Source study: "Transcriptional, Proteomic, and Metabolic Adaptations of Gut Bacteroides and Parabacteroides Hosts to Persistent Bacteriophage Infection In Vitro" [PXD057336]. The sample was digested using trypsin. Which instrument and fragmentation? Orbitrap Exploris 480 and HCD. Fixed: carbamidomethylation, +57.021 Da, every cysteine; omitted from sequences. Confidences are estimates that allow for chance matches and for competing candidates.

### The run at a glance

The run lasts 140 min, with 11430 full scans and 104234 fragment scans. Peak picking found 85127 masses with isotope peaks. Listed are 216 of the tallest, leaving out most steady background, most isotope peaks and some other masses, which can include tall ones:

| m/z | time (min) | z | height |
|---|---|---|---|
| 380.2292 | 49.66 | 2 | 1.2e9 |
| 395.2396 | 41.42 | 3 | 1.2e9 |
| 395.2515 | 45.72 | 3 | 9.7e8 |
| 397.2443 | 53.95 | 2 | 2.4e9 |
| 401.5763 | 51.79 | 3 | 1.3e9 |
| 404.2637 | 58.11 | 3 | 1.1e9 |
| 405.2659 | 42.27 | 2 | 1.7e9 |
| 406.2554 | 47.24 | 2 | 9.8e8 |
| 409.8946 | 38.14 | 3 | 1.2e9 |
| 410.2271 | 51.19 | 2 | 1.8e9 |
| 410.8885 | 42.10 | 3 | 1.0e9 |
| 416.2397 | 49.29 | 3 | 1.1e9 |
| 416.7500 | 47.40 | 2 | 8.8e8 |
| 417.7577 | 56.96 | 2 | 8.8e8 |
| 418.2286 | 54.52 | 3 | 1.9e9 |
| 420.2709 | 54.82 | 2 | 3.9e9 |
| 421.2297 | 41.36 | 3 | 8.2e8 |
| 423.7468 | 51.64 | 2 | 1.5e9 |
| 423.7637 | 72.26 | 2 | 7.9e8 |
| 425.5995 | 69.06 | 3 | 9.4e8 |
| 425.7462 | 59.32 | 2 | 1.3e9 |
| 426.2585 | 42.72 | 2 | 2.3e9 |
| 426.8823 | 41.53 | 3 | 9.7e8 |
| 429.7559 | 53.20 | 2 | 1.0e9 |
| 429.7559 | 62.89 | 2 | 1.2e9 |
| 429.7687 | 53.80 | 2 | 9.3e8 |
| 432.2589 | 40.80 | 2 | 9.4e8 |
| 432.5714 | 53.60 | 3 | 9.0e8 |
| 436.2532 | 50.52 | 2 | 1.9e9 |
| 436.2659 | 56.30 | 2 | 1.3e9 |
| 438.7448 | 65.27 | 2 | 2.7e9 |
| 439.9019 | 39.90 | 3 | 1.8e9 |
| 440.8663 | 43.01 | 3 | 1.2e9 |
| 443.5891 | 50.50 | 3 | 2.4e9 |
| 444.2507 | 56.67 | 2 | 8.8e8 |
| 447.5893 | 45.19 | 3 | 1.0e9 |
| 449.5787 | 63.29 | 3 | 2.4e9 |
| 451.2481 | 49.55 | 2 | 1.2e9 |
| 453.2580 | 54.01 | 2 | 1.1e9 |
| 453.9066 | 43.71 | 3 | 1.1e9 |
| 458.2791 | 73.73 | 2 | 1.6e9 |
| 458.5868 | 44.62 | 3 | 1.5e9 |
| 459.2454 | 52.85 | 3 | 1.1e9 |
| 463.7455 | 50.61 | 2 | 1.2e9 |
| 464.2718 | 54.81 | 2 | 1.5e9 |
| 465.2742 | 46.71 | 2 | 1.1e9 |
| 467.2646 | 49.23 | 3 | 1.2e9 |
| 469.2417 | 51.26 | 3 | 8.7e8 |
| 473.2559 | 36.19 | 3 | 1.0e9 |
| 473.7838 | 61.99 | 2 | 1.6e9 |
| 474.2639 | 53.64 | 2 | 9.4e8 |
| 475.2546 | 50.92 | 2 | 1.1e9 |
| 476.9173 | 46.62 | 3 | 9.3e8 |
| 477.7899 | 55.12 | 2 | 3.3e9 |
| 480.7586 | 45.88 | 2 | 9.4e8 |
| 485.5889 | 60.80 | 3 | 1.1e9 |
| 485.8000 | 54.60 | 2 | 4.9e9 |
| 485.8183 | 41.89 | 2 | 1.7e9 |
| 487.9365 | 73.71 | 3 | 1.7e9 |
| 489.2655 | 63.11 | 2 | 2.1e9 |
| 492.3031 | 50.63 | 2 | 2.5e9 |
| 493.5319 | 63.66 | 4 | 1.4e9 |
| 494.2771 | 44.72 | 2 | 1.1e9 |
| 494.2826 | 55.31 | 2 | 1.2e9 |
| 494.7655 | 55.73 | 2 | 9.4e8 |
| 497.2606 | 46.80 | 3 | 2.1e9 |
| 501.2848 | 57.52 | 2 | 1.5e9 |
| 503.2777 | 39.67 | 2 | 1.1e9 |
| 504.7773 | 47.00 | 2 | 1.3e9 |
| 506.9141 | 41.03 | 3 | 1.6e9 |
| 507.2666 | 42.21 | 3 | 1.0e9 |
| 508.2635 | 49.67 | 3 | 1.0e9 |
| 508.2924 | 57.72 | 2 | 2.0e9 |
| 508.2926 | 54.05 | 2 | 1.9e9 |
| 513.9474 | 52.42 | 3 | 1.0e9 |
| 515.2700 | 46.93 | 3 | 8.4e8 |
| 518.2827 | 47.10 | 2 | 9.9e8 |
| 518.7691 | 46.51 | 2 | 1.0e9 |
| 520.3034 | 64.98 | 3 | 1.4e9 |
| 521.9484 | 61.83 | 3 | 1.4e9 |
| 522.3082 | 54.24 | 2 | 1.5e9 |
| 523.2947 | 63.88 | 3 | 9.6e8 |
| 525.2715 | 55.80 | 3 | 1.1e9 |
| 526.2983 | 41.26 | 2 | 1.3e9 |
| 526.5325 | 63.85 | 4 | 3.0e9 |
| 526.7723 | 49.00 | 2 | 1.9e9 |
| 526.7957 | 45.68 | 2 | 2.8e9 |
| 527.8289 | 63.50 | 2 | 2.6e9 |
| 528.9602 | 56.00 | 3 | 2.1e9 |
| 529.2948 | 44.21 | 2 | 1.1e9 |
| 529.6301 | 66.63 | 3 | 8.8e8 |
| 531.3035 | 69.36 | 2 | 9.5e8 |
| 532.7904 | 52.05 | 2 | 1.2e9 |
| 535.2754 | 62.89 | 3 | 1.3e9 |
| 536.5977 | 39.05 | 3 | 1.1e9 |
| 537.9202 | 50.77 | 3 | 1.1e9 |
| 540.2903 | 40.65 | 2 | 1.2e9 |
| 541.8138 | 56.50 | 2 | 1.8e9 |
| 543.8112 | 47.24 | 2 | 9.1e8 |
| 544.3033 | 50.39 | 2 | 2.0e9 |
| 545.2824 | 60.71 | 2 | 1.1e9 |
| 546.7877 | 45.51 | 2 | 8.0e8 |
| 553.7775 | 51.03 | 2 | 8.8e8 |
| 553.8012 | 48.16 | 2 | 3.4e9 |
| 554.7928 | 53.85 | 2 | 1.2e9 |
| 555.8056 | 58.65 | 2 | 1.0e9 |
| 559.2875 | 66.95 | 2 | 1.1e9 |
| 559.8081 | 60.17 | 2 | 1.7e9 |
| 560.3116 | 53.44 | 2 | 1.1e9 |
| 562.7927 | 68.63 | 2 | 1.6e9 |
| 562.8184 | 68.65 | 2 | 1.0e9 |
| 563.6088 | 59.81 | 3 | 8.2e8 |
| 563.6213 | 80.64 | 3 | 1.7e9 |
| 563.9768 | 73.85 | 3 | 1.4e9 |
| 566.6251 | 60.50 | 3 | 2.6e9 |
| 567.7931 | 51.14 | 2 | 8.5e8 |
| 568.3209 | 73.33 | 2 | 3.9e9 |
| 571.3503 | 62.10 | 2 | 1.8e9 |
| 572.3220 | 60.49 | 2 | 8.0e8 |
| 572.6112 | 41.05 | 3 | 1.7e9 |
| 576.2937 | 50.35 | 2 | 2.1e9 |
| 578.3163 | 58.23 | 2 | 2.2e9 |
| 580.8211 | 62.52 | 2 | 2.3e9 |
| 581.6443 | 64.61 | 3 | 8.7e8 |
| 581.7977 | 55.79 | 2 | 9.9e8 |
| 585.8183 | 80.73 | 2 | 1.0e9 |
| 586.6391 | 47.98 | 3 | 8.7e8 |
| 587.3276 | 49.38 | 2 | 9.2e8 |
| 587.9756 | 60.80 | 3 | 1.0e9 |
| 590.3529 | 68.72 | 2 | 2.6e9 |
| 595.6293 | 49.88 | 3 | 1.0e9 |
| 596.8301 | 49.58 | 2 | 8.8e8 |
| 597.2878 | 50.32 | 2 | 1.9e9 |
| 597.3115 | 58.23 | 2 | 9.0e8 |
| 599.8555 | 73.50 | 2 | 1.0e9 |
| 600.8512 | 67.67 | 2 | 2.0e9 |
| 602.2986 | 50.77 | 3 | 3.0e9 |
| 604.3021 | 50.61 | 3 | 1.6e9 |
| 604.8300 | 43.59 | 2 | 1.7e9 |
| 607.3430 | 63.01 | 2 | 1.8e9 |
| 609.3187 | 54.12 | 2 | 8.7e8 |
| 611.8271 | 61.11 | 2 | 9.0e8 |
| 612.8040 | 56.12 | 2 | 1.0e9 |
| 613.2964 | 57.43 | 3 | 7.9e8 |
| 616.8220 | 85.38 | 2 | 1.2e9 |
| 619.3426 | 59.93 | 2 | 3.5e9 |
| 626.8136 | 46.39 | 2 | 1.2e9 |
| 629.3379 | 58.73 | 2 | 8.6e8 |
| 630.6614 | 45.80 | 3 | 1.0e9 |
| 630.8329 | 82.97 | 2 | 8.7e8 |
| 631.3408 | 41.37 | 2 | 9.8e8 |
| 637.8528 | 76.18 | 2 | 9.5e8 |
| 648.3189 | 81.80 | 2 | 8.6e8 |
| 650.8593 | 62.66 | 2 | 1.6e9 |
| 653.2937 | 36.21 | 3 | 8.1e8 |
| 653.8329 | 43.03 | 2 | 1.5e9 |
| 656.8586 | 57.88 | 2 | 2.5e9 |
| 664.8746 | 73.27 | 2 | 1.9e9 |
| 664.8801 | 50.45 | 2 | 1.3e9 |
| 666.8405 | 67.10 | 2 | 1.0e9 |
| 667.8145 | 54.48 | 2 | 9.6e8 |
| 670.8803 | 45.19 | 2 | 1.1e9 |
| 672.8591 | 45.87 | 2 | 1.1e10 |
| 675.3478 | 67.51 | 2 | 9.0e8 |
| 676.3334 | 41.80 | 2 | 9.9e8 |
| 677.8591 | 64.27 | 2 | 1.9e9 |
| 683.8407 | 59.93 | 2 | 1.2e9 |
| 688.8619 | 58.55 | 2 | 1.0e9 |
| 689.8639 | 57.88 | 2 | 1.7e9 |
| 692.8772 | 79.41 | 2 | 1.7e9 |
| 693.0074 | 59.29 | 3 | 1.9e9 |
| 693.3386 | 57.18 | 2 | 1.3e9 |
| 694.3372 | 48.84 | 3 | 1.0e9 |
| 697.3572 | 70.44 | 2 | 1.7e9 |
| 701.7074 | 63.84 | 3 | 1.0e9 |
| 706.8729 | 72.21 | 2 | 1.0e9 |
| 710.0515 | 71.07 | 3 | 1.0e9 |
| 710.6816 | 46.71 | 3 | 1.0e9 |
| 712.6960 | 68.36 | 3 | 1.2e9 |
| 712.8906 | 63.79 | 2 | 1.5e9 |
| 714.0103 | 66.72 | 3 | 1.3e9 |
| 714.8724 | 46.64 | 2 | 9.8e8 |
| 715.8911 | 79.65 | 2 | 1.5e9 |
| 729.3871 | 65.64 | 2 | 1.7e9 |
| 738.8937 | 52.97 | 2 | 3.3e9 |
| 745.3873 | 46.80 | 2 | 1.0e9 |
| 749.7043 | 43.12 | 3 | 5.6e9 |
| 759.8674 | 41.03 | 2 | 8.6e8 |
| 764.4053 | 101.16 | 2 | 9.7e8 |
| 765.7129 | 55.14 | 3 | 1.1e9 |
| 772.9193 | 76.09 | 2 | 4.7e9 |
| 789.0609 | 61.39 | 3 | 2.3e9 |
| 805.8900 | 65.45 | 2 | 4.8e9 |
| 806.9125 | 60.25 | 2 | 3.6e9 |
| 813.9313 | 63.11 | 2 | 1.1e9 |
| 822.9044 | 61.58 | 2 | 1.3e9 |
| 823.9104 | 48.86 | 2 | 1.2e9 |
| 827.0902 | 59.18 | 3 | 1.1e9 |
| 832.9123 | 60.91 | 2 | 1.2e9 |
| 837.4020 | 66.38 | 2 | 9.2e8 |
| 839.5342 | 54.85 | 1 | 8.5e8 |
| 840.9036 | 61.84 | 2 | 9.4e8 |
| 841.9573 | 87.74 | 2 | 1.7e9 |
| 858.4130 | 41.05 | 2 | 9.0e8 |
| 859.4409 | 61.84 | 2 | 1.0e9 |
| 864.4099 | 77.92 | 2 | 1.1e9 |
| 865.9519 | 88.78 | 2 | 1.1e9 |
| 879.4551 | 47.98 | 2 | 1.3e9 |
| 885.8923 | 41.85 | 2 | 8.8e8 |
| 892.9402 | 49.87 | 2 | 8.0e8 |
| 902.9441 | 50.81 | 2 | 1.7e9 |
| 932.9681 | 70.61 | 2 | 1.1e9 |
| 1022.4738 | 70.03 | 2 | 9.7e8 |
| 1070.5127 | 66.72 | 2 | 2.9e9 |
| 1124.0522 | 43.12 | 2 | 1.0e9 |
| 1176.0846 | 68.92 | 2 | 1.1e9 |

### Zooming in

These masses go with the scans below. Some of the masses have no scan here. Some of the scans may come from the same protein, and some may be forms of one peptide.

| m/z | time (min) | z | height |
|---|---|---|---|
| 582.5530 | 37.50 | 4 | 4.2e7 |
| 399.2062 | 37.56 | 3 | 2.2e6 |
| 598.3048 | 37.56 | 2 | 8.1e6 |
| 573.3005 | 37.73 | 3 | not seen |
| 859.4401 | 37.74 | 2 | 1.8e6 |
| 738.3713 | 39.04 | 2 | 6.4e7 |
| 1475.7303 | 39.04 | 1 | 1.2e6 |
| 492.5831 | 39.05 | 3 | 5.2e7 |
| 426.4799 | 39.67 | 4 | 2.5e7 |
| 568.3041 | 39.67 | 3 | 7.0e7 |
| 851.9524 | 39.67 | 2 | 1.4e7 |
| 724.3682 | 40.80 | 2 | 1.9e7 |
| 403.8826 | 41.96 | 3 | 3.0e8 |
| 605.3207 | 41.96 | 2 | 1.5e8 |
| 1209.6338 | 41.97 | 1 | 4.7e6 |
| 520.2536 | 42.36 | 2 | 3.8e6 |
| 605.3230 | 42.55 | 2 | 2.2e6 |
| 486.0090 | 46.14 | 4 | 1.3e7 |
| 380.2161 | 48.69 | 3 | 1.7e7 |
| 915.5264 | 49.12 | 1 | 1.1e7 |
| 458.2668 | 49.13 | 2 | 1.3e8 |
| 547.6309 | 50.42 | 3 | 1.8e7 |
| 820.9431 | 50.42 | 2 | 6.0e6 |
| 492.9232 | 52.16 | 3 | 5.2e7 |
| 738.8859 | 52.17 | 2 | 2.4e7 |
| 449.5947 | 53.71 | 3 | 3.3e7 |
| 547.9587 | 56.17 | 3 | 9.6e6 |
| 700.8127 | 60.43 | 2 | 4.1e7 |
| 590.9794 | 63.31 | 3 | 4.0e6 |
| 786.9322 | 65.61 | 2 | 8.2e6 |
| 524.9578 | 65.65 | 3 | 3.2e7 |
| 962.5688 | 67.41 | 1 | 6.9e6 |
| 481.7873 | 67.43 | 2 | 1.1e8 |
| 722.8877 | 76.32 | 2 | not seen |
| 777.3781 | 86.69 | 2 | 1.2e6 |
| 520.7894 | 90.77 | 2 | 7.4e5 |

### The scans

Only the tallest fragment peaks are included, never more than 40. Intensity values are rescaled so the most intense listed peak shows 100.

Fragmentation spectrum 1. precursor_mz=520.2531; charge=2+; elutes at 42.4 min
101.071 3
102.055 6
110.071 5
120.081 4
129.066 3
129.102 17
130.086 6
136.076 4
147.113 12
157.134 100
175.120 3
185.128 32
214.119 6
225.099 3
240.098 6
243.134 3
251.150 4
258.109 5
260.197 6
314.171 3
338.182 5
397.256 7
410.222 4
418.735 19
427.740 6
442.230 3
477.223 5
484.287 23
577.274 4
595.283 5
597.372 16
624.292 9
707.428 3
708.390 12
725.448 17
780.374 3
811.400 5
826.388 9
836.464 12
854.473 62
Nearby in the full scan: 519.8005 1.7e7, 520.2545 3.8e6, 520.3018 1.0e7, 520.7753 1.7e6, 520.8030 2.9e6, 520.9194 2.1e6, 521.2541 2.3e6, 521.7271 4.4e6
Suggested sequence: VNTTFAACR
Match probability: 0.90
Peak labels: 120.081 imm(F) | 175.120 y_1 | 214.119 b_2 | 477.223 y_4 | 624.292 y_5 | 826.388 y_7
Likely also present: AIEQLSHIK, charge 2, m/z 519.80; its peaks: 147.113 y_1 | 185.128 b_2 | 260.197 y_2 | 314.171 b_3 | 397.256 y_3 | 442.230 b_4 | 484.287 y_4 | 597.372 y_5 | 854.473 y_7

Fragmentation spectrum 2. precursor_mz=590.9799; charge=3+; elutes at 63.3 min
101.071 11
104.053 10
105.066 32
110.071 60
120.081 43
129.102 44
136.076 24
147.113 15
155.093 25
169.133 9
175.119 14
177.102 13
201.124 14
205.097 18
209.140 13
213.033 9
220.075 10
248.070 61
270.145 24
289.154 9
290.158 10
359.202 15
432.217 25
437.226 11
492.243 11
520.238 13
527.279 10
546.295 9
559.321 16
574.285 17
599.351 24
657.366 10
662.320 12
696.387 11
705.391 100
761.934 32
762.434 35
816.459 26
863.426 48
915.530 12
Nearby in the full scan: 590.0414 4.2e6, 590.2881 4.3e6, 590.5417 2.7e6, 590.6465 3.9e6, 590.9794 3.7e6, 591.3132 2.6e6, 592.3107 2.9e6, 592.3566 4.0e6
Suggested sequence: SCLPDGPKVGSISISPR isolated at M+1
Match probability: 0.50
Competing matches: SCLPDGPKVGSISLSPR isolated at M+1 0.50
The sequence fits with Ile and with Leu.
Peak labels (first sequence): 175.119 y_1 | 220.075 a_2 | 248.070 b_2 | 359.202 y_3 | 559.321 y_5 | 599.351 y_12^2 | 696.387 y_14-H2O^2 | 705.391 y_14^2 | 761.934 y_15^2 | 762.434 y_15^2+i | 816.459 y_8 | 915.530 y_9

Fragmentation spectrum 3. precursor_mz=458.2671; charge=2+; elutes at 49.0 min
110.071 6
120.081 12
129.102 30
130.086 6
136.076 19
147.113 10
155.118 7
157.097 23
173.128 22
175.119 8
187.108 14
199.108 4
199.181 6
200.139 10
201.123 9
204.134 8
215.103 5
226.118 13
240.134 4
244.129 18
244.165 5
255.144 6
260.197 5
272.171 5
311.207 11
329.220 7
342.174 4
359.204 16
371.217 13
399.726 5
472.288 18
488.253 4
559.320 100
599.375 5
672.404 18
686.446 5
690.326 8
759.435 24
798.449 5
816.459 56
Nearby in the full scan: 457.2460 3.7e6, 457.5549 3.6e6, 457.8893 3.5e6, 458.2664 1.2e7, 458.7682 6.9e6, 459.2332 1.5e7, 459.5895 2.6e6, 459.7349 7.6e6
Suggested sequence: VGSISISPR
Match probability: 0.95
Peak labels: 129.102 a_2 | 157.097 b_2 | 173.128 int. SI-CO | 175.119 y_1 | 201.123 int. SI | 226.118 b_3-H2O | 244.129 b_3 | 255.144 y_2-NH3 | 272.171 y_2 | 342.174 y_3-NH3 | 359.204 y_3 | 371.217 y_7-H2O^2 | 399.726 y_8-H2O^2 | 472.288 y_4 | 559.320 y_5 | 672.404 y_6 | 759.435 y_7 | 798.449 y_8-H2O | 816.459 y_8

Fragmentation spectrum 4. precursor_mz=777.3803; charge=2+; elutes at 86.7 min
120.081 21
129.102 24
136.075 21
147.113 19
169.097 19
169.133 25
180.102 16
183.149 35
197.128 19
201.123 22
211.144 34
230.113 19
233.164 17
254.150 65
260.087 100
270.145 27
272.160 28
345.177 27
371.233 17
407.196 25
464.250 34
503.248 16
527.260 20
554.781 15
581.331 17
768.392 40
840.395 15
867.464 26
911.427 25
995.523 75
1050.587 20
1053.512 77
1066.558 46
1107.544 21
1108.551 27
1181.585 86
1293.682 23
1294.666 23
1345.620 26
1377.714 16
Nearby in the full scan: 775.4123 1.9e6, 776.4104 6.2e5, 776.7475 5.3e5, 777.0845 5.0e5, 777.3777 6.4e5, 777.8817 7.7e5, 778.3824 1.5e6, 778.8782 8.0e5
Suggested sequence: SGDIDAGAVTFIMEK
Match probability: 0.99
Peak labels: 120.081 imm(F) | 129.102 y_1-H2O | 147.113 y_1 | 260.087 b_3 | 407.196 y_3 | 503.248 y_4-NH3 | 768.392 y_6 | 867.464 y_7 | 995.523 y_9 | 1066.558 y_10 | 1181.585 y_11 | 1294.666 y_12
Likely also present: ATVVPATPLTPATPVASGTMPGYK, charge 3, m/z 776.42; its peaks: 272.160 b_3 | 464.250 y_4 | 840.395 y_8 | 911.427 y_9 | 1107.544 y_11

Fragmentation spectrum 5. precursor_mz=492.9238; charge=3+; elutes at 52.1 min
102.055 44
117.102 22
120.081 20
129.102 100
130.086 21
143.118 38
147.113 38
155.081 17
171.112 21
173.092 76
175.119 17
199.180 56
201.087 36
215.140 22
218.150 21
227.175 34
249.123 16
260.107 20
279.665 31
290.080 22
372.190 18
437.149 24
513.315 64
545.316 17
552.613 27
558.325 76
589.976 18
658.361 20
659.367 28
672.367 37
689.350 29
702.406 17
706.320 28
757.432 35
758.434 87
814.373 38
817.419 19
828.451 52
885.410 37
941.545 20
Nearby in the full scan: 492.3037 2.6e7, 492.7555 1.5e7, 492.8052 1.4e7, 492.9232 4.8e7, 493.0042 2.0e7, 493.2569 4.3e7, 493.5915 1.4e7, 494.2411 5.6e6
Suggested sequence: VCEFLGVNPEGKK
Match probability: 0.99
Peak labels: 102.055 imm(E) | 120.081 imm(F) | 129.102 y_1-H2O | 130.086 y_1-NH3 | 147.113 y_1 | 260.107 b_2 | 279.665 y_5^2 | 437.149 int. CEF | 558.325 y_5 | 672.367 y_6 | 689.350 y_12^2 | 706.320 b_6 | 828.451 y_8 | 941.545 y_9

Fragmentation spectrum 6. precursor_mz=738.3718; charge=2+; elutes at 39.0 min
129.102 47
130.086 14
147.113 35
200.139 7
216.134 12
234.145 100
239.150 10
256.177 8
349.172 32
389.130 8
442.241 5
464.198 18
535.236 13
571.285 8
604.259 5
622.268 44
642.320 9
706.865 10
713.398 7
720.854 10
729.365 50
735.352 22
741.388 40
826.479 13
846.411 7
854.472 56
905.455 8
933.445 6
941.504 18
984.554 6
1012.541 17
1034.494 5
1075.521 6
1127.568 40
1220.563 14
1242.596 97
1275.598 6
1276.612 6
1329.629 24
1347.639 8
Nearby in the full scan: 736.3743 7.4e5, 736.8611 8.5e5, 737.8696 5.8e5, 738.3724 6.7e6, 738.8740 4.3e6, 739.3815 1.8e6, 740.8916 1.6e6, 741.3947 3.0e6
Suggested sequence: VRGEEAVISADDSK
Match probability: 0.99
Peak labels: 129.102 y_1-H2O | 130.086 y_1-NH3 | 147.113 y_1 | 216.134 y_2-H2O | 234.145 y_2 | 239.150 b_2-NH3 | 256.177 b_2 | 349.172 y_3 | 389.130 int. SADD | 442.241 b_4 | 464.198 y_4 | 535.236 y_5 | 571.285 b_5 | 604.259 y_6-H2O | 622.268 y_6 | 642.320 b_6 | 713.398 a_7 | 729.365 precursor-H2O^2 | 735.352 y_7 | 741.388 b_7 | 826.479 a_8 | 854.472 b_8 | 905.455 y_9 | 941.504 b_9 | 1012.541 b_10 | 1034.494 y_10 | 1127.568 b_11 | 1220.563 y_12 | 1242.596 b_12 | 1329.629 b_13

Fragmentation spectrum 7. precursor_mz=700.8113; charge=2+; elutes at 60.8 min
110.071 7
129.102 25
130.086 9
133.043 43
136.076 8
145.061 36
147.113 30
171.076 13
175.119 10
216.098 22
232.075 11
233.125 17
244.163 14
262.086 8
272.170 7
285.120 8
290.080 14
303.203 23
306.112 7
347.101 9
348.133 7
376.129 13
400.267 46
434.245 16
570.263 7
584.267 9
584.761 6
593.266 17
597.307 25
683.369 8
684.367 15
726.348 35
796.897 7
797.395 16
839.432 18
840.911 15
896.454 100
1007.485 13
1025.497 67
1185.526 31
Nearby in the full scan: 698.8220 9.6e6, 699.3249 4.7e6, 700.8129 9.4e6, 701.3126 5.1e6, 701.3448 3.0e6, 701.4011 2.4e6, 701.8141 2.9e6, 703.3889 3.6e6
Suggested sequence: SGACEGLEYMGVK
Match probability: 0.99
Peak labels: 129.102 y_1-H2O | 130.086 y_1-NH3 | 133.043 imm(C(cam)) | 136.076 imm(Y) | 145.061 b_2 | 147.113 y_1 | 216.098 b_3 | 232.075 int. AC | 262.086 int. CE-CO | 290.080 int. CE | 303.203 y_3 | 347.101 int. CEG | 348.133 a_4 | 376.129 b_4 | 434.245 y_4 | 584.267 y_10-H2O^2 | 593.266 y_10^2 | 597.307 y_5 | 726.348 y_6 | 839.432 y_7 | 896.454 y_8 | 1007.485 y_9-H2O | 1025.497 y_9 | 1185.526 y_10

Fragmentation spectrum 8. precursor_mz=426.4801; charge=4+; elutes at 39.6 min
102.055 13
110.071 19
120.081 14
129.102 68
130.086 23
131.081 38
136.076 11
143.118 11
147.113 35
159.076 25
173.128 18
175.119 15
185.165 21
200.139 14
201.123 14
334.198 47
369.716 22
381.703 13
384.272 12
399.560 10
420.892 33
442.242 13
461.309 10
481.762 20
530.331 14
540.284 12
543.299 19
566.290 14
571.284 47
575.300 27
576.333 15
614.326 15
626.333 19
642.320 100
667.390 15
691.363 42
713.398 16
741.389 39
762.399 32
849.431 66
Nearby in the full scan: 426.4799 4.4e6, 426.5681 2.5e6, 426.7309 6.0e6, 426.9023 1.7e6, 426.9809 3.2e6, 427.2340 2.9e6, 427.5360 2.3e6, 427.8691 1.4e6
Relative to scan 6, the neutral mass is about 227.16 Da heavier. Recurring here: that scan's b_4, b_5, b_6, b_7 and y_1. Moved by the same mass: scan 6's y_2 to 461.309 (y_4 here), y_3 to 576.333 (y_5 here), y_4 to 691.363 (y_6 here), y_5 to 762.399 (y_7 here), y_6 to 849.431 (y_8 here).
Suggested sequence: VRGEEAVISADDSKVK
Match probability: 0.99
Peak labels: 102.055 imm(E) | 120.081 b_2-NH3^2 | 129.102 y_1-H2O | 130.086 y_1-NH3 | 131.081 int. SA-CO | 147.113 y_1 | 159.076 int. SA | 173.128 int. IS-CO | 201.123 int. IS | 381.703 y_7^2 | 442.242 b_4 | 461.309 y_4 | 481.762 y_9^2 | 571.284 b_5 | 576.333 y_5 | 614.326 a_6 | 642.320 b_6 | 691.363 y_6 | 713.398 a_7 | 741.389 b_7 | 762.399 y_7 | 849.431 y_8

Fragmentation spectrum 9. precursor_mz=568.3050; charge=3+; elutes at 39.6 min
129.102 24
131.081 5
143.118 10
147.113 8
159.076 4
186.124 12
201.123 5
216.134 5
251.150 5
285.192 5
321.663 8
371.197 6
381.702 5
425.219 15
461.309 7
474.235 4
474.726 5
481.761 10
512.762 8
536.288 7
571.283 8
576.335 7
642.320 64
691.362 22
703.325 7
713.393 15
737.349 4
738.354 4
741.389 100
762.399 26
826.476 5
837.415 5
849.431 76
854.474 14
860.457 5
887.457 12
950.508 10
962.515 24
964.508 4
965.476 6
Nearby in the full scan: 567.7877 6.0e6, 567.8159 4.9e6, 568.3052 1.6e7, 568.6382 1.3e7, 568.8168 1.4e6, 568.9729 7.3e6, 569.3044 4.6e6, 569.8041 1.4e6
The same neutral mass as scan 8, at another charge and at about the same time. Shared peaks include scan 8's y_1, y_4, y_5, y_6, y_7, y_7^2, y_8 and y_9^2.
Suggested sequence: VRGEEAVISADDSKVK
Match probability: 0.99
Peak labels: 129.102 y_1-H2O | 131.081 int. SA-CO | 147.113 y_1 | 159.076 int. SA | 201.123 int. IS | 216.134 int. SK | 321.663 b_6^2 | 371.197 b_7^2 | 381.702 y_7^2 | 425.219 y_8^2 | 461.309 y_4 | 481.761 y_9^2 | 571.283 b_5 | 576.335 y_5 | 642.320 b_6 | 691.362 y_6 | 713.393 a_7 | 741.389 b_7 | 762.399 y_7 | 826.476 a_8 | 849.431 y_8 | 854.474 b_8 | 962.515 y_9

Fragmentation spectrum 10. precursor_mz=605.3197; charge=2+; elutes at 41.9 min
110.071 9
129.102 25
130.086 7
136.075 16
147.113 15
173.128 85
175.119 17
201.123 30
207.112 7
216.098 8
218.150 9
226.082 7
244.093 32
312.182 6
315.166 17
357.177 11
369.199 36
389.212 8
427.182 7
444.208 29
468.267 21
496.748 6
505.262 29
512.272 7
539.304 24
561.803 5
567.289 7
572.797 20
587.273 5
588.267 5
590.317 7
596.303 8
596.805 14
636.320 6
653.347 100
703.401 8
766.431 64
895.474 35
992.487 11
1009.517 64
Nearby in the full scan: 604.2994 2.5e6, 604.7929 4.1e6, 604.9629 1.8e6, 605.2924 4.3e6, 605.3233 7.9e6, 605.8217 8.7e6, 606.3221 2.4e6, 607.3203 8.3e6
Suggested sequence: SLNEINAVGHR
Match probability: 0.99
Peak labels: 110.071 imm(H) | 173.128 a_2 | 175.119 y_1 | 201.123 b_2 | 216.098 int. NE-CO | 226.082 int. NE-H2O | 244.093 int. NE | 315.166 b_3 | 357.177 int. LNE | 369.199 y_3 | 427.182 b_4-NH3 | 444.208 b_4 | 468.267 y_4 | 496.748 y_9-NH3^2 | 505.262 y_9^2 | 539.304 y_5 | 561.803 y_10^2 | 596.805 precursor-NH3^2 | 636.320 y_6-NH3 | 653.347 y_6 | 766.431 y_7 | 895.474 y_8 | 992.487 y_9-NH3 | 1009.517 y_9

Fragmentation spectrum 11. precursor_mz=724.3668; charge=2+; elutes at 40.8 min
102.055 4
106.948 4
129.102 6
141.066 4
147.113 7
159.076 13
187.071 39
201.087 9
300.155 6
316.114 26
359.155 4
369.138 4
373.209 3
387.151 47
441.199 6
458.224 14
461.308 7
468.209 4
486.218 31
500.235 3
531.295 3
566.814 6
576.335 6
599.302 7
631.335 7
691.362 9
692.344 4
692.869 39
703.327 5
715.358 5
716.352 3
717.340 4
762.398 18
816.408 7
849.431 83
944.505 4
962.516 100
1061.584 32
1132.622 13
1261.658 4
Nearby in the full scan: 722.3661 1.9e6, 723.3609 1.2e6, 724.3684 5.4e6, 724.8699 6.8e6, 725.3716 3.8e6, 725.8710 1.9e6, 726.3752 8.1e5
Relative to scan 8, the neutral mass is about 255.17 Da lighter. Recurring here: that scan's y_1, y_4, y_5, y_6, y_7 and y_8. Shifted by that mass: that scan's b_4 to 187.071 (b_2 here), b_5 to 316.114 (b_3 here), b_6 to 387.151 (b_4 here), b_7 to 486.218 (b_5 here).
Suggested sequence: GEEAVISADDSKVK
Match probability: 0.99
Peak labels: 102.055 imm(E) | 129.102 y_1-H2O | 147.113 y_1 | 159.076 a_2 | 187.071 b_2 | 201.087 int. EA | 300.155 int. EAV | 316.114 b_3 | 359.155 a_4 | 369.138 b_4-H2O | 387.151 b_4 | 458.224 a_5 | 461.308 y_4 | 468.209 b_5-H2O | 486.218 b_5 | 531.295 y_10^2 | 566.814 y_11^2 | 576.335 y_5 | 599.302 b_6 | 631.335 y_12^2 | 691.362 y_6 | 715.358 precursor-H2O^2 | 762.398 y_7 | 849.431 y_8 | 944.505 y_9-H2O | 962.516 y_9 | 1061.584 y_10 | 1132.622 y_11 | 1261.658 y_12

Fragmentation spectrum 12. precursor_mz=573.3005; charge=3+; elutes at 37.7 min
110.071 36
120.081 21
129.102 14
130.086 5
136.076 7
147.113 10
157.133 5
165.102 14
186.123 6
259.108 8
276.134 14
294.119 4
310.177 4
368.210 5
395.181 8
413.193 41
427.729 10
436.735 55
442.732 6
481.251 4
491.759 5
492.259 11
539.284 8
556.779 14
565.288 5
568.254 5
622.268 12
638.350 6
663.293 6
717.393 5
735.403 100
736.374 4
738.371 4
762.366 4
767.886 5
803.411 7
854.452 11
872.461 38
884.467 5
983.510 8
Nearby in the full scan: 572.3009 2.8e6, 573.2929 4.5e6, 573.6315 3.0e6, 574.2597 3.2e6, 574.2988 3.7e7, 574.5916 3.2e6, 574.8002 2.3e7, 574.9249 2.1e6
Against scan 6, this peptide measures about 242.15 Da heavier. Recurring here: scan 6's y_1 and y_6. Shifted by that mass: scan 6's b_6 to 884.467 (b_8 here).
Suggested sequence: NKVRGEEAVISADDSK
Match probability: 0.90
Peak labels: 129.102 y_1-H2O | 130.086 y_1-NH3 | 147.113 y_1 | 442.732 b_8^2 | 622.268 y_6 | 738.371 y_14^2 | 884.467 b_8
Likely also present: FQHPVAGTYK, charge 2, m/z 574.30; its peaks: 276.134 b_2 | 310.177 y_2 | 413.193 b_3 | 539.284 y_5 | 638.350 y_6 | 735.403 y_7 | 872.461 y_8

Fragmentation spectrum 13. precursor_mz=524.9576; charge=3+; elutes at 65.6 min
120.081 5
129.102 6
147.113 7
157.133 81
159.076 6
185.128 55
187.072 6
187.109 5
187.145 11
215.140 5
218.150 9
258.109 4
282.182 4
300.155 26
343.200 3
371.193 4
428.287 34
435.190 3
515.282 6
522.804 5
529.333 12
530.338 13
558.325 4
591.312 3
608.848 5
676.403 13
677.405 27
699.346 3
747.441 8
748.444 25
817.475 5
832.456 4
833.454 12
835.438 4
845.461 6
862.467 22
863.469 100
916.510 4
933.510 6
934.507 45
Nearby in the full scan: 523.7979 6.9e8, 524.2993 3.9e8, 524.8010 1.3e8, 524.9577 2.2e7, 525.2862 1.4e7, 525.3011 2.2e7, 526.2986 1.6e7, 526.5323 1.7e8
Suggested sequence: ENLTAAGVSDLLNKK
Match probability: 0.90
Peak labels: 129.102 y_1-H2O | 147.113 y_1 | 522.804 y_10^2 | 558.325 y_11^2 | 608.848 y_12^2 | 817.475 y_7
Likely also present: LADAFTPLAK, charge 2, m/z 523.80; its peaks: 185.128 b_2 | 218.150 y_2 | 300.155 b_3 | 371.193 b_4 | 428.287 y_4 | 529.333 y_5 | 676.403 y_6 | 747.441 y_7 | 862.467 y_8

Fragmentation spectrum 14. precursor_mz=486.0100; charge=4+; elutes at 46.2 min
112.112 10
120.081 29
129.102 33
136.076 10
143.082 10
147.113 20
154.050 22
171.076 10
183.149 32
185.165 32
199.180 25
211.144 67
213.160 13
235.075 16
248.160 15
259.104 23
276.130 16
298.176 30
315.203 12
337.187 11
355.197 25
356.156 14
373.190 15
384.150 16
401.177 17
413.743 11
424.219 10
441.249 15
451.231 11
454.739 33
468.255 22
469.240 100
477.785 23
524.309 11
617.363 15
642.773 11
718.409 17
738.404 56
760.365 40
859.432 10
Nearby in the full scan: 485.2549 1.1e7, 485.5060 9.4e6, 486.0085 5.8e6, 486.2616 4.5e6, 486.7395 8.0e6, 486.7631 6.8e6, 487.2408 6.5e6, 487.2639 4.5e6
Suggested sequence: IITCHIGNGGSITAVKDGK
Match probability: 0.60
Peak labels: 129.102 y_1-H2O | 147.113 y_1 | 199.180 a_2 | 617.363 y_6 | 718.409 y_7 | 738.404 b_6

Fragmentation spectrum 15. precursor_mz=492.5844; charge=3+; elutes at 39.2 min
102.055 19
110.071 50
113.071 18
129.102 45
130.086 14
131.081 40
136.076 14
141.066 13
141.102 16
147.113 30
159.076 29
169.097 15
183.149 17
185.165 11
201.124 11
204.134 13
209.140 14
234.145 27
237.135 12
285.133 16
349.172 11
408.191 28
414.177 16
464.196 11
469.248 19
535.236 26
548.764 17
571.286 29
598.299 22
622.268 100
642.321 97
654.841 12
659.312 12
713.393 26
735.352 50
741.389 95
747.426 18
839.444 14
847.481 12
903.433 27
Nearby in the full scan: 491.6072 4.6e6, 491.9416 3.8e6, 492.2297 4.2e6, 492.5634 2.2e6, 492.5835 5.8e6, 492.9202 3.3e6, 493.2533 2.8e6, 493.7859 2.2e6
Same neutral mass as scan 6, in a different charge state and at about the same time. Recurring here: that scan's b_7, y_1, y_2, y_3, y_4, y_5, y_6 and y_7.
Suggested sequence: VRGEEAVISADDSK
Match probability: 0.99
Peak labels: 102.055 imm(E) | 129.102 y_1-H2O | 130.086 y_1-NH3 | 131.081 int. SA-CO | 141.066 int. SA-H2O | 147.113 y_1 | 159.076 int. SA | 201.124 int. IS | 234.145 y_2 | 349.172 y_3 | 464.196 y_4 | 535.236 y_5 | 571.286 b_5 | 622.268 y_6 | 642.321 b_6 | 713.393 a_7 | 735.352 y_7 | 741.389 b_7

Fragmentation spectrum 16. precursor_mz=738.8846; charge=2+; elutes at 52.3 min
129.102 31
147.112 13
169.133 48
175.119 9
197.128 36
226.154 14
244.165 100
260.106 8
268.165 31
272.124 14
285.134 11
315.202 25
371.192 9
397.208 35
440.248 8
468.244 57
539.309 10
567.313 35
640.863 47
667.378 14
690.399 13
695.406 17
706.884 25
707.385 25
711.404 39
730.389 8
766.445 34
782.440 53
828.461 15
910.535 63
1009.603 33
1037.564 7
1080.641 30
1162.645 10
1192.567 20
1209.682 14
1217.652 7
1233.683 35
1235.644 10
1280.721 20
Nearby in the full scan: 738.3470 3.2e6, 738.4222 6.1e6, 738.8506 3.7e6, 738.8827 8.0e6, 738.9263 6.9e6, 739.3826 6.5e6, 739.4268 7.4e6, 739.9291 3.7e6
The same neutral mass as scan 5, at another charge and at about the same time. Shared peaks include scan 5's b_2, y_1 and y_8.
Suggested sequence: VCEFLGVNPEGKK
Match probability: 0.90
Peak labels: 129.102 y_1-H2O | 147.112 y_1 | 260.106 b_2 | 315.202 y_3-NH3 | 828.461 y_8 | 1217.652 y_11

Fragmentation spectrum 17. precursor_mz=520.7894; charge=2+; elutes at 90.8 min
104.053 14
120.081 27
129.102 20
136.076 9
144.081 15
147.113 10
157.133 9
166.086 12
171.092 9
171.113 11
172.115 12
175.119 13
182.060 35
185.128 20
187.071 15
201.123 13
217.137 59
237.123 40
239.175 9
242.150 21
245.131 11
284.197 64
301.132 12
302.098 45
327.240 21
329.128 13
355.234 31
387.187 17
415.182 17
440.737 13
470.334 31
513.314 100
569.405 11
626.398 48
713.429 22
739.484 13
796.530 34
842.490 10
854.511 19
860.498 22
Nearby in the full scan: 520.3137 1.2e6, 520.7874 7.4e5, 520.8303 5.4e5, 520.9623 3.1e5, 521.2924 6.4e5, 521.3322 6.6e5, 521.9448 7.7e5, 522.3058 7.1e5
Suggested sequence: unidentified

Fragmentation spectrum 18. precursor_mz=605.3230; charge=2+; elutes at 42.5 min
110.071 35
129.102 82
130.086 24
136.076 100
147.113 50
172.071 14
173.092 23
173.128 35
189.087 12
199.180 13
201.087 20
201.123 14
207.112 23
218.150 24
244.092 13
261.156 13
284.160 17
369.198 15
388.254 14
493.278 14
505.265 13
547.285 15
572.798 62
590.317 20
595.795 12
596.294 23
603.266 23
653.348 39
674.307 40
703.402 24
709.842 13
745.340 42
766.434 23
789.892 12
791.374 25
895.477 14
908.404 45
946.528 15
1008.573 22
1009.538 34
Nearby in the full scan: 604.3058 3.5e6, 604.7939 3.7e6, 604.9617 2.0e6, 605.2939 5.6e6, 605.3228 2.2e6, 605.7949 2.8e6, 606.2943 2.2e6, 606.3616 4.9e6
The same precursor as scan 10. The peaks in common include scan 10's b_2, y_3, y_6, y_7, y_8 and y_9^2.
Suggested sequence: SLNEINAVGHR
Match probability: 0.99
Peak labels: 110.071 imm(H) | 173.128 a_2 | 201.123 b_2 | 369.198 y_3 | 505.265 y_9^2 | 653.348 y_6 | 766.434 y_7 | 895.477 y_8

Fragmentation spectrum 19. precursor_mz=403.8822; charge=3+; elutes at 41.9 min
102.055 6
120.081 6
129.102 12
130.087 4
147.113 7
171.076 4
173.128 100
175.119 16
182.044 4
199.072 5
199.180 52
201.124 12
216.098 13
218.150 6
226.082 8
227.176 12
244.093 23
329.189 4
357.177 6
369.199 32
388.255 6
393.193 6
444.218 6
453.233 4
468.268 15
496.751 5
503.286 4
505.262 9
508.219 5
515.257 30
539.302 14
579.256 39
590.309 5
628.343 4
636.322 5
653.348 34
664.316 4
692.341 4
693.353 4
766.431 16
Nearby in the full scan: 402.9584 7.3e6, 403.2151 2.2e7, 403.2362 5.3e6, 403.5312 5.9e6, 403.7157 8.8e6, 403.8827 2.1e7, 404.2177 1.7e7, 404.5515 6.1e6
Same neutral mass as scan 10, at another charge and at about the same time. The peaks in common include scan 10's b_2, y_1, y_3, y_4, y_5, y_6, y_7 and y_9^2.
Suggested sequence: SLNEINAVGHR
Match probability: 0.99
Peak labels: 102.055 imm(E) | 173.128 a_2 | 175.119 y_1 | 201.124 b_2 | 216.098 int. NE-CO | 226.082 int. NE-H2O | 244.093 int. NE | 357.177 int. LNE | 369.199 y_3 | 468.268 y_4 | 496.751 y_9-NH3^2 | 505.262 y_9^2 | 539.302 y_5 | 636.322 y_6-NH3 | 653.348 y_6 | 766.431 y_7

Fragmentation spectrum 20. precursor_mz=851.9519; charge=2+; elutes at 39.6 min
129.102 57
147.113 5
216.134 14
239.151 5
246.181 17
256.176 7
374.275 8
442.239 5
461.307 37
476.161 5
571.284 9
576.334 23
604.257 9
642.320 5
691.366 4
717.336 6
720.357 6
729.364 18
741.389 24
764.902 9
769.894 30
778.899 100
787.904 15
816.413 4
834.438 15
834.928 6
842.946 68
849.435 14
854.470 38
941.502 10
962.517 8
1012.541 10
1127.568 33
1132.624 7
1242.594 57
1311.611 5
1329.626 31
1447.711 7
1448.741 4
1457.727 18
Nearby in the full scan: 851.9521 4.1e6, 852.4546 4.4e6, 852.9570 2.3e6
Same neutral mass as scan 8, in a different charge state and at about the same time. Recurring here: that scan's b_5, b_6, b_7, y_1, y_4, y_5, y_6 and y_8.
Suggested sequence: VRGEEAVISADDSKVK
Match probability: 0.99
Peak labels: 129.102 y_1-H2O | 147.113 y_1 | 216.134 int. SK | 239.151 b_2-NH3 | 246.181 y_2 | 256.176 b_2 | 374.275 y_3 | 442.239 b_4 | 461.307 y_4 | 571.284 b_5 | 576.334 y_5 | 642.320 b_6 | 691.366 y_6 | 720.357 b_14-H2O^2 | 729.364 b_14^2 | 741.389 b_7 | 769.894 b_15-H2O^2 | 778.899 b_15^2 | 842.946 precursor-H2O^2 | 849.435 y_8 | 854.470 b_8 | 941.502 b_9 | 962.517 y_9 | 1012.541 b_10 | 1127.568 b_11 | 1132.624 y_11 | 1242.594 b_12 | 1311.611 b_13-H2O | 1329.626 b_13 | 1447.711 y_14 | 1457.727 b_14

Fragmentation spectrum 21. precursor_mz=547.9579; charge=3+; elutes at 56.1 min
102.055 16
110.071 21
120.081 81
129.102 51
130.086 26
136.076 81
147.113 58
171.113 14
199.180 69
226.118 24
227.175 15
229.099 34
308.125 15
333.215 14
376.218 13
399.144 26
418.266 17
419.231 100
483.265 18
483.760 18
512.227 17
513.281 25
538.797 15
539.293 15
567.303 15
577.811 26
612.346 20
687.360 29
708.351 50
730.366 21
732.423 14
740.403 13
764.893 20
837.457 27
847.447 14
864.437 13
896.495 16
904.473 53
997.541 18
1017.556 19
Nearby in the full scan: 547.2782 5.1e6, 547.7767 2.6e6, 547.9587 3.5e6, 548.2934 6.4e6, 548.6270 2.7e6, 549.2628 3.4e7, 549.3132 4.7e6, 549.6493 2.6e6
Suggested sequence: IITCHIGN(+0.98)GGSITAVK
Match probability: 0.99
Peak labels: 110.071 imm(H) | 129.102 y_1-H2O | 130.086 y_1-NH3 | 147.113 y_1 | 199.180 a_2 | 227.175 b_2 | 399.144 int. TCH | 418.266 y_4 | 512.227 int. ITCH | 577.811 y_12^2 | 708.351 y_14^2 | 732.423 y_8 | 764.893 y_15^2 | 847.447 y_9 | 904.473 y_10 | 1017.556 y_11

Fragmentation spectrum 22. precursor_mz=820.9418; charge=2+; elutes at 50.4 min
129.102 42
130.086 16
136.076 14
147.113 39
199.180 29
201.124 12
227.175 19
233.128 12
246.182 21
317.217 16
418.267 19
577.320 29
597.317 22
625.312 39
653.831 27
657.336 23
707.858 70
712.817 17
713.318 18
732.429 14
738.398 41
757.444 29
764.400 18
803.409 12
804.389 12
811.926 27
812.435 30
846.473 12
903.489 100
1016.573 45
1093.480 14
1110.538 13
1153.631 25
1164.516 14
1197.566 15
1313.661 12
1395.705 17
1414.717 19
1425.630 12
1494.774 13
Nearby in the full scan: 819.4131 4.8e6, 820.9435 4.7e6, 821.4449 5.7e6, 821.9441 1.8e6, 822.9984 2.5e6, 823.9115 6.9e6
Compared with scan 21, this peptide measures about 0.98 Da lighter. The peaks in common include that scan's b_2, y_1, y_4 and y_8. Moved by the same mass, divided by the ion's charge: that scan's y_9 to 846.473, y_10 to 903.489, y_11 to 1016.573, y_12^2 to 577.320, y_14^2 to 707.858.
Suggested sequence: IITCHIGNGGSITAVK
Match probability: 0.99
Peak labels: 129.102 y_1-H2O | 130.086 y_1-NH3 | 147.113 y_1 | 199.180 a_2 | 201.124 int. SI | 227.175 b_2 | 246.182 y_2 | 317.217 y_3 | 418.267 y_4 | 577.320 y_12^2 | 597.317 a_5 | 625.312 b_5 | 653.831 b_13-H2O^2 | 657.336 y_13^2 | 707.858 y_14^2 | 732.429 y_8 | 738.398 b_6 | 764.400 y_15^2 | 812.435 precursor-NH3^2 | 846.473 y_9 | 903.489 y_10 | 1016.573 y_11 | 1110.538 b_11 | 1153.631 y_12 | 1313.661 y_13 | 1395.705 b_14 | 1414.717 y_14 | 1494.774 b_15

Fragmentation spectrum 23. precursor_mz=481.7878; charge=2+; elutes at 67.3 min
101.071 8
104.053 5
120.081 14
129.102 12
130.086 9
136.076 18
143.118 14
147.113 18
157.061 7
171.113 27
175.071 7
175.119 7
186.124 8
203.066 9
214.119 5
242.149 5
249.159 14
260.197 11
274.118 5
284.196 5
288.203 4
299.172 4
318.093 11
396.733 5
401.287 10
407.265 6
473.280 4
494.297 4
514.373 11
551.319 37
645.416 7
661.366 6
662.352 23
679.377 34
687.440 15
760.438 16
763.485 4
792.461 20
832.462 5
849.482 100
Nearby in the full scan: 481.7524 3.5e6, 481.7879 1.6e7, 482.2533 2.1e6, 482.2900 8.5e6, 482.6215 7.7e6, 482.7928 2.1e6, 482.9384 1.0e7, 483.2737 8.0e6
Suggested sequence: IGLQGSFLK
Match probability: 0.99
Peak labels: 101.071 imm(Q) | 120.081 imm(F) | 129.102 y_1-H2O | 130.086 y_1-NH3 | 143.118 a_2 | 147.113 y_1 | 171.113 b_2 | 242.149 int. LQ | 260.197 y_2 | 284.196 b_3 | 299.172 int. GLQ | 396.733 y_7^2 | 407.265 y_3 | 494.297 y_4 | 551.319 y_5 | 661.366 y_6-H2O | 662.352 y_6-NH3 | 679.377 y_6 | 792.461 y_7 | 832.462 y_8-NH3 | 849.482 y_8
Likely also present: SDDMLIIR, charge 2, m/z 481.75; its peaks: 175.119 y_1 | 203.066 b_2 | 288.203 y_2 | 318.093 b_3 | 401.287 y_3 | 514.373 y_4 | 645.416 y_5 | 760.438 y_6

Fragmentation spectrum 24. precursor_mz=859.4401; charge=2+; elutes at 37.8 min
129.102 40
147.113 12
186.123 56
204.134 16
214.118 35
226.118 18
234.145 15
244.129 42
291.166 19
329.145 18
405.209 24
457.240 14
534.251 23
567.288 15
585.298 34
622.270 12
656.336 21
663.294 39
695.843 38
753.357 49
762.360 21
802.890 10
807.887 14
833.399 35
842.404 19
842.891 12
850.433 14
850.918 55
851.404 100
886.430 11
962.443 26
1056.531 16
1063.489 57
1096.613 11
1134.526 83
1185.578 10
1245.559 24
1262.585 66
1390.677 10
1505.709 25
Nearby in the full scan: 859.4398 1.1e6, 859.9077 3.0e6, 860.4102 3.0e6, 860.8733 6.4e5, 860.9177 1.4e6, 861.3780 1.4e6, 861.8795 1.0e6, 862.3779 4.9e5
Against scan 15, this peptide measures about 242.13 Da heavier. Shared peaks include scan 15's y_1, y_2 and y_6.
Suggested sequence: NKVRGEEAVISADDSK
Match probability: 0.60
Peak labels: 129.102 y_1-H2O | 147.113 y_1 | 226.118 b_2-NH3 | 234.145 y_2 | 622.270 y_6 | 850.433 precursor-H2O^2 | 850.918 precursor-NH3^2 | 1096.613 b_10

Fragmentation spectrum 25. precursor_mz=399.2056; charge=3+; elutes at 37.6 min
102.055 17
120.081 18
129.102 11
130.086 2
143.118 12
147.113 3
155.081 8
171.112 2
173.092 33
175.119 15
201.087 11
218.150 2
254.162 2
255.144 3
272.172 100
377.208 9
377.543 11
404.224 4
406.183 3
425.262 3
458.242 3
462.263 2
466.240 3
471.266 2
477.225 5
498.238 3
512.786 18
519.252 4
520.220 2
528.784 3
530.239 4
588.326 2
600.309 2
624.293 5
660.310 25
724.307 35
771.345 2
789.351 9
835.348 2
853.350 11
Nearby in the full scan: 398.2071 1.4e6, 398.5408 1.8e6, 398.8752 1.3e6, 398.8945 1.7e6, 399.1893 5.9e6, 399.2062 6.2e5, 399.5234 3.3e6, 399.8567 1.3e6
Against scan 1, the neutral mass is about 156.10 Da heavier. The peaks in common include scan 1's y_1, y_4 and y_5.
Suggested sequence: RVNTTFAACR
Match probability: 0.90
Peak labels: 120.081 b_2-NH3^2 | 175.119 y_1 | 406.183 y_3 | 471.266 b_4 | 477.225 y_4 | 624.293 y_5

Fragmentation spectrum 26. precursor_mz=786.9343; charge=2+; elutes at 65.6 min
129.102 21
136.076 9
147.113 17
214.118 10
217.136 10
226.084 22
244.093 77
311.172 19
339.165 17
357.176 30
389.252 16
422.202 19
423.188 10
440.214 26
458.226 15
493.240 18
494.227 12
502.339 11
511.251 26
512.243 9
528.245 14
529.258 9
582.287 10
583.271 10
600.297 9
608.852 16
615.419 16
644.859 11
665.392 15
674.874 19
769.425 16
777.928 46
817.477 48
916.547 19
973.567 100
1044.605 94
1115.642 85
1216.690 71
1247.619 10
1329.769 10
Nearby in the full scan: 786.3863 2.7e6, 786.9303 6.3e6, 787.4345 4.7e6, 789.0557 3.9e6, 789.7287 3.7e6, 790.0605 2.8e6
Same neutral mass as scan 13, at another charge and at about the same time. Recurring here: scan 13's y_1, y_7 and y_12^2.
Suggested sequence: ENLTAAGVSDLLNKK
Match probability: 0.99
Peak labels: 129.102 y_1-H2O | 147.113 y_1 | 226.084 b_2-H2O | 244.093 b_2 | 339.165 b_3-H2O | 357.176 b_3 | 389.252 y_3 | 440.214 b_4-H2O | 458.226 b_4 | 502.339 y_4 | 511.251 b_5-H2O | 529.258 b_5 | 582.287 b_6-H2O | 583.271 b_6-NH3 | 600.297 b_6 | 608.852 y_12^2 | 615.419 y_5 | 665.392 y_13^2 | 777.928 precursor-H2O^2 | 817.477 y_7 | 916.547 y_8 | 973.567 y_9 | 1044.605 y_10 | 1115.642 y_11 | 1216.690 y_12 | 1329.769 y_13

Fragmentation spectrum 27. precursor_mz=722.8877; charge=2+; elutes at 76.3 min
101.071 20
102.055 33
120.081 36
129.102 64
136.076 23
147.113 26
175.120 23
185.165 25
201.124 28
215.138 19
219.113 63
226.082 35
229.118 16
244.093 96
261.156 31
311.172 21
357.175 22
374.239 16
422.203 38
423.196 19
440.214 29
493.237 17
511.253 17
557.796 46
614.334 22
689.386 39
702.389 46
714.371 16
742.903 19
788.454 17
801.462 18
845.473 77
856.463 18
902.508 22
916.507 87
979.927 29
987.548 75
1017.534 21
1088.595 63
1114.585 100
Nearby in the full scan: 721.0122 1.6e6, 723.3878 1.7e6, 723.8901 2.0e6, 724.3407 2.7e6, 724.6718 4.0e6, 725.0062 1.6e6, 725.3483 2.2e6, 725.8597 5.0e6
Against scan 26, this peptide measures about 128.09 Da lighter. The peaks in common include scan 26's b_2, b_3 and y_1. Moved by the same mass: scan 26's y_3 to 261.156 (y_2 here), y_4 to 374.239 (y_3 here), y_7 to 689.386 (y_6 here), y_8 to 788.454 (y_7 here), y_9 to 845.473 (y_8 here).
Suggested sequence: ENLTAAGVSDLLNK
Match probability: 0.99
Peak labels: 102.055 a_1 | 129.102 y_1-H2O | 147.113 y_1 | 201.124 int. DL-CO | 215.138 int. LT | 226.082 b_2-H2O | 229.118 int. DL | 244.093 b_2 | 261.156 y_2 | 357.175 b_3 | 374.239 y_3 | 440.214 b_4-H2O | 511.253 b_5-H2O | 689.386 y_6 | 714.371 precursor-NH3^2 | 788.454 y_7 | 845.473 y_8 | 916.507 y_9 | 987.548 y_10 | 1088.595 y_11

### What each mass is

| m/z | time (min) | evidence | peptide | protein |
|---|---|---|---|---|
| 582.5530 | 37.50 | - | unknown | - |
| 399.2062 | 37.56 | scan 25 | RVNTTFAACR | nadE |
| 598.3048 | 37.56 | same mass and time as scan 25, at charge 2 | RVNTTFAACR | nadE |
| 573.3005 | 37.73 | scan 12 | NKVRGEEAVISADDSK | ackA |
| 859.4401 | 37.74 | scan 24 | NKVRGEEAVISADDSK (uncertain) | ackA, if the peptide is right |
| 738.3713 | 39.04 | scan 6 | VRGEEAVISADDSK | ackA |
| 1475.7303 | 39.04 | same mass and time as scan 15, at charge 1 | VRGEEAVISADDSK | ackA |
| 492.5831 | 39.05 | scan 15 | VRGEEAVISADDSK | ackA |
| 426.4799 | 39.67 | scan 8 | VRGEEAVISADDSKVK | ackA |
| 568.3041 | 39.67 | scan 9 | VRGEEAVISADDSKVK | ackA |
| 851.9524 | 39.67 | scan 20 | VRGEEAVISADDSKVK | ackA |
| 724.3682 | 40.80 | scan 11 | GEEAVISADDSKVK | ackA |
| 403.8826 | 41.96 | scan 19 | SLNEINAVGHR | ackA |
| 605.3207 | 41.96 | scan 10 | SLNEINAVGHR | ackA |
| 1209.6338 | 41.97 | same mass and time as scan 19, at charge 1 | SLNEINAVGHR | ackA |
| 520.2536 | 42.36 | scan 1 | VNTTFAACR | nadE |
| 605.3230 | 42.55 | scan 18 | SLNEINAVGHR | ackA |
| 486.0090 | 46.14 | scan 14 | IITCHIGNGGSITAVKDGK (uncertain) | ackA, if the peptide is right |
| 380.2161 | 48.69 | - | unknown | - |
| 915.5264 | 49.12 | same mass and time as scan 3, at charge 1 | VGSISISPR | nadE |
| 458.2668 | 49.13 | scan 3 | VGSISISPR | nadE |
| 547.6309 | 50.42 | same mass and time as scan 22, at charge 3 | IITCHIGNGGSITAVK | ackA |
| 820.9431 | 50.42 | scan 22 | IITCHIGNGGSITAVK | ackA |
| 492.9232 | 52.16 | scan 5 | VCEFLGVNPEGKK | ackA |
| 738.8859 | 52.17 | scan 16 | VCEFLGVNPEGKK | ackA |
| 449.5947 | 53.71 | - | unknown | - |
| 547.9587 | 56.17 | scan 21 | IITCHIGN(+0.98)GGSITAVK | ackA |
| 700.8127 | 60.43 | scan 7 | SGACEGLEYMGVK | ackA |
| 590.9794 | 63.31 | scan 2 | SCLPDGPKVGSISISPR isolated at M+1 (I or L uncertain) | nadE |
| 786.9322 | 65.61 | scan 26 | ENLTAAGVSDLLNKK | ackA |
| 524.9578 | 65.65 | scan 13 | ENLTAAGVSDLLNKK | ackA |
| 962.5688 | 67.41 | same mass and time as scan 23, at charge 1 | IGLQGSFLK | ackA |
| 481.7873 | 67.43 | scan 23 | IGLQGSFLK | ackA |
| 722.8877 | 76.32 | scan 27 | ENLTAAGVSDLLNK | ackA |
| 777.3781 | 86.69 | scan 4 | SGDIDAGAVTFIMEK | ackA |
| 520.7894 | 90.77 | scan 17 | unknown | - |

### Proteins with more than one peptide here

- Scans 1, 2, 3 and 25: 4 peptides of Glutamine-dependent NAD(+) synthetase (nadE, A0A6N2SQT5, Bacteroides intestinalis). These scans cover residues 276-285 and 604-620 of its 641 residues.
- Scans 4, 5, 6, 7, 8, 9, 10, 11, 12, 13, 15, 16, 18, 19, 20, 21, 22, 23, 26 and 27: 12 peptides of Acetate kinase (ackA, A0A4Q5H830, Bacteroides intestinalis). These scans cover residues 34-42, 81-91, 191-219, 242-271, 342-354 and 360-377 of its 400 residues. Scans 14 and 24 may belong here too.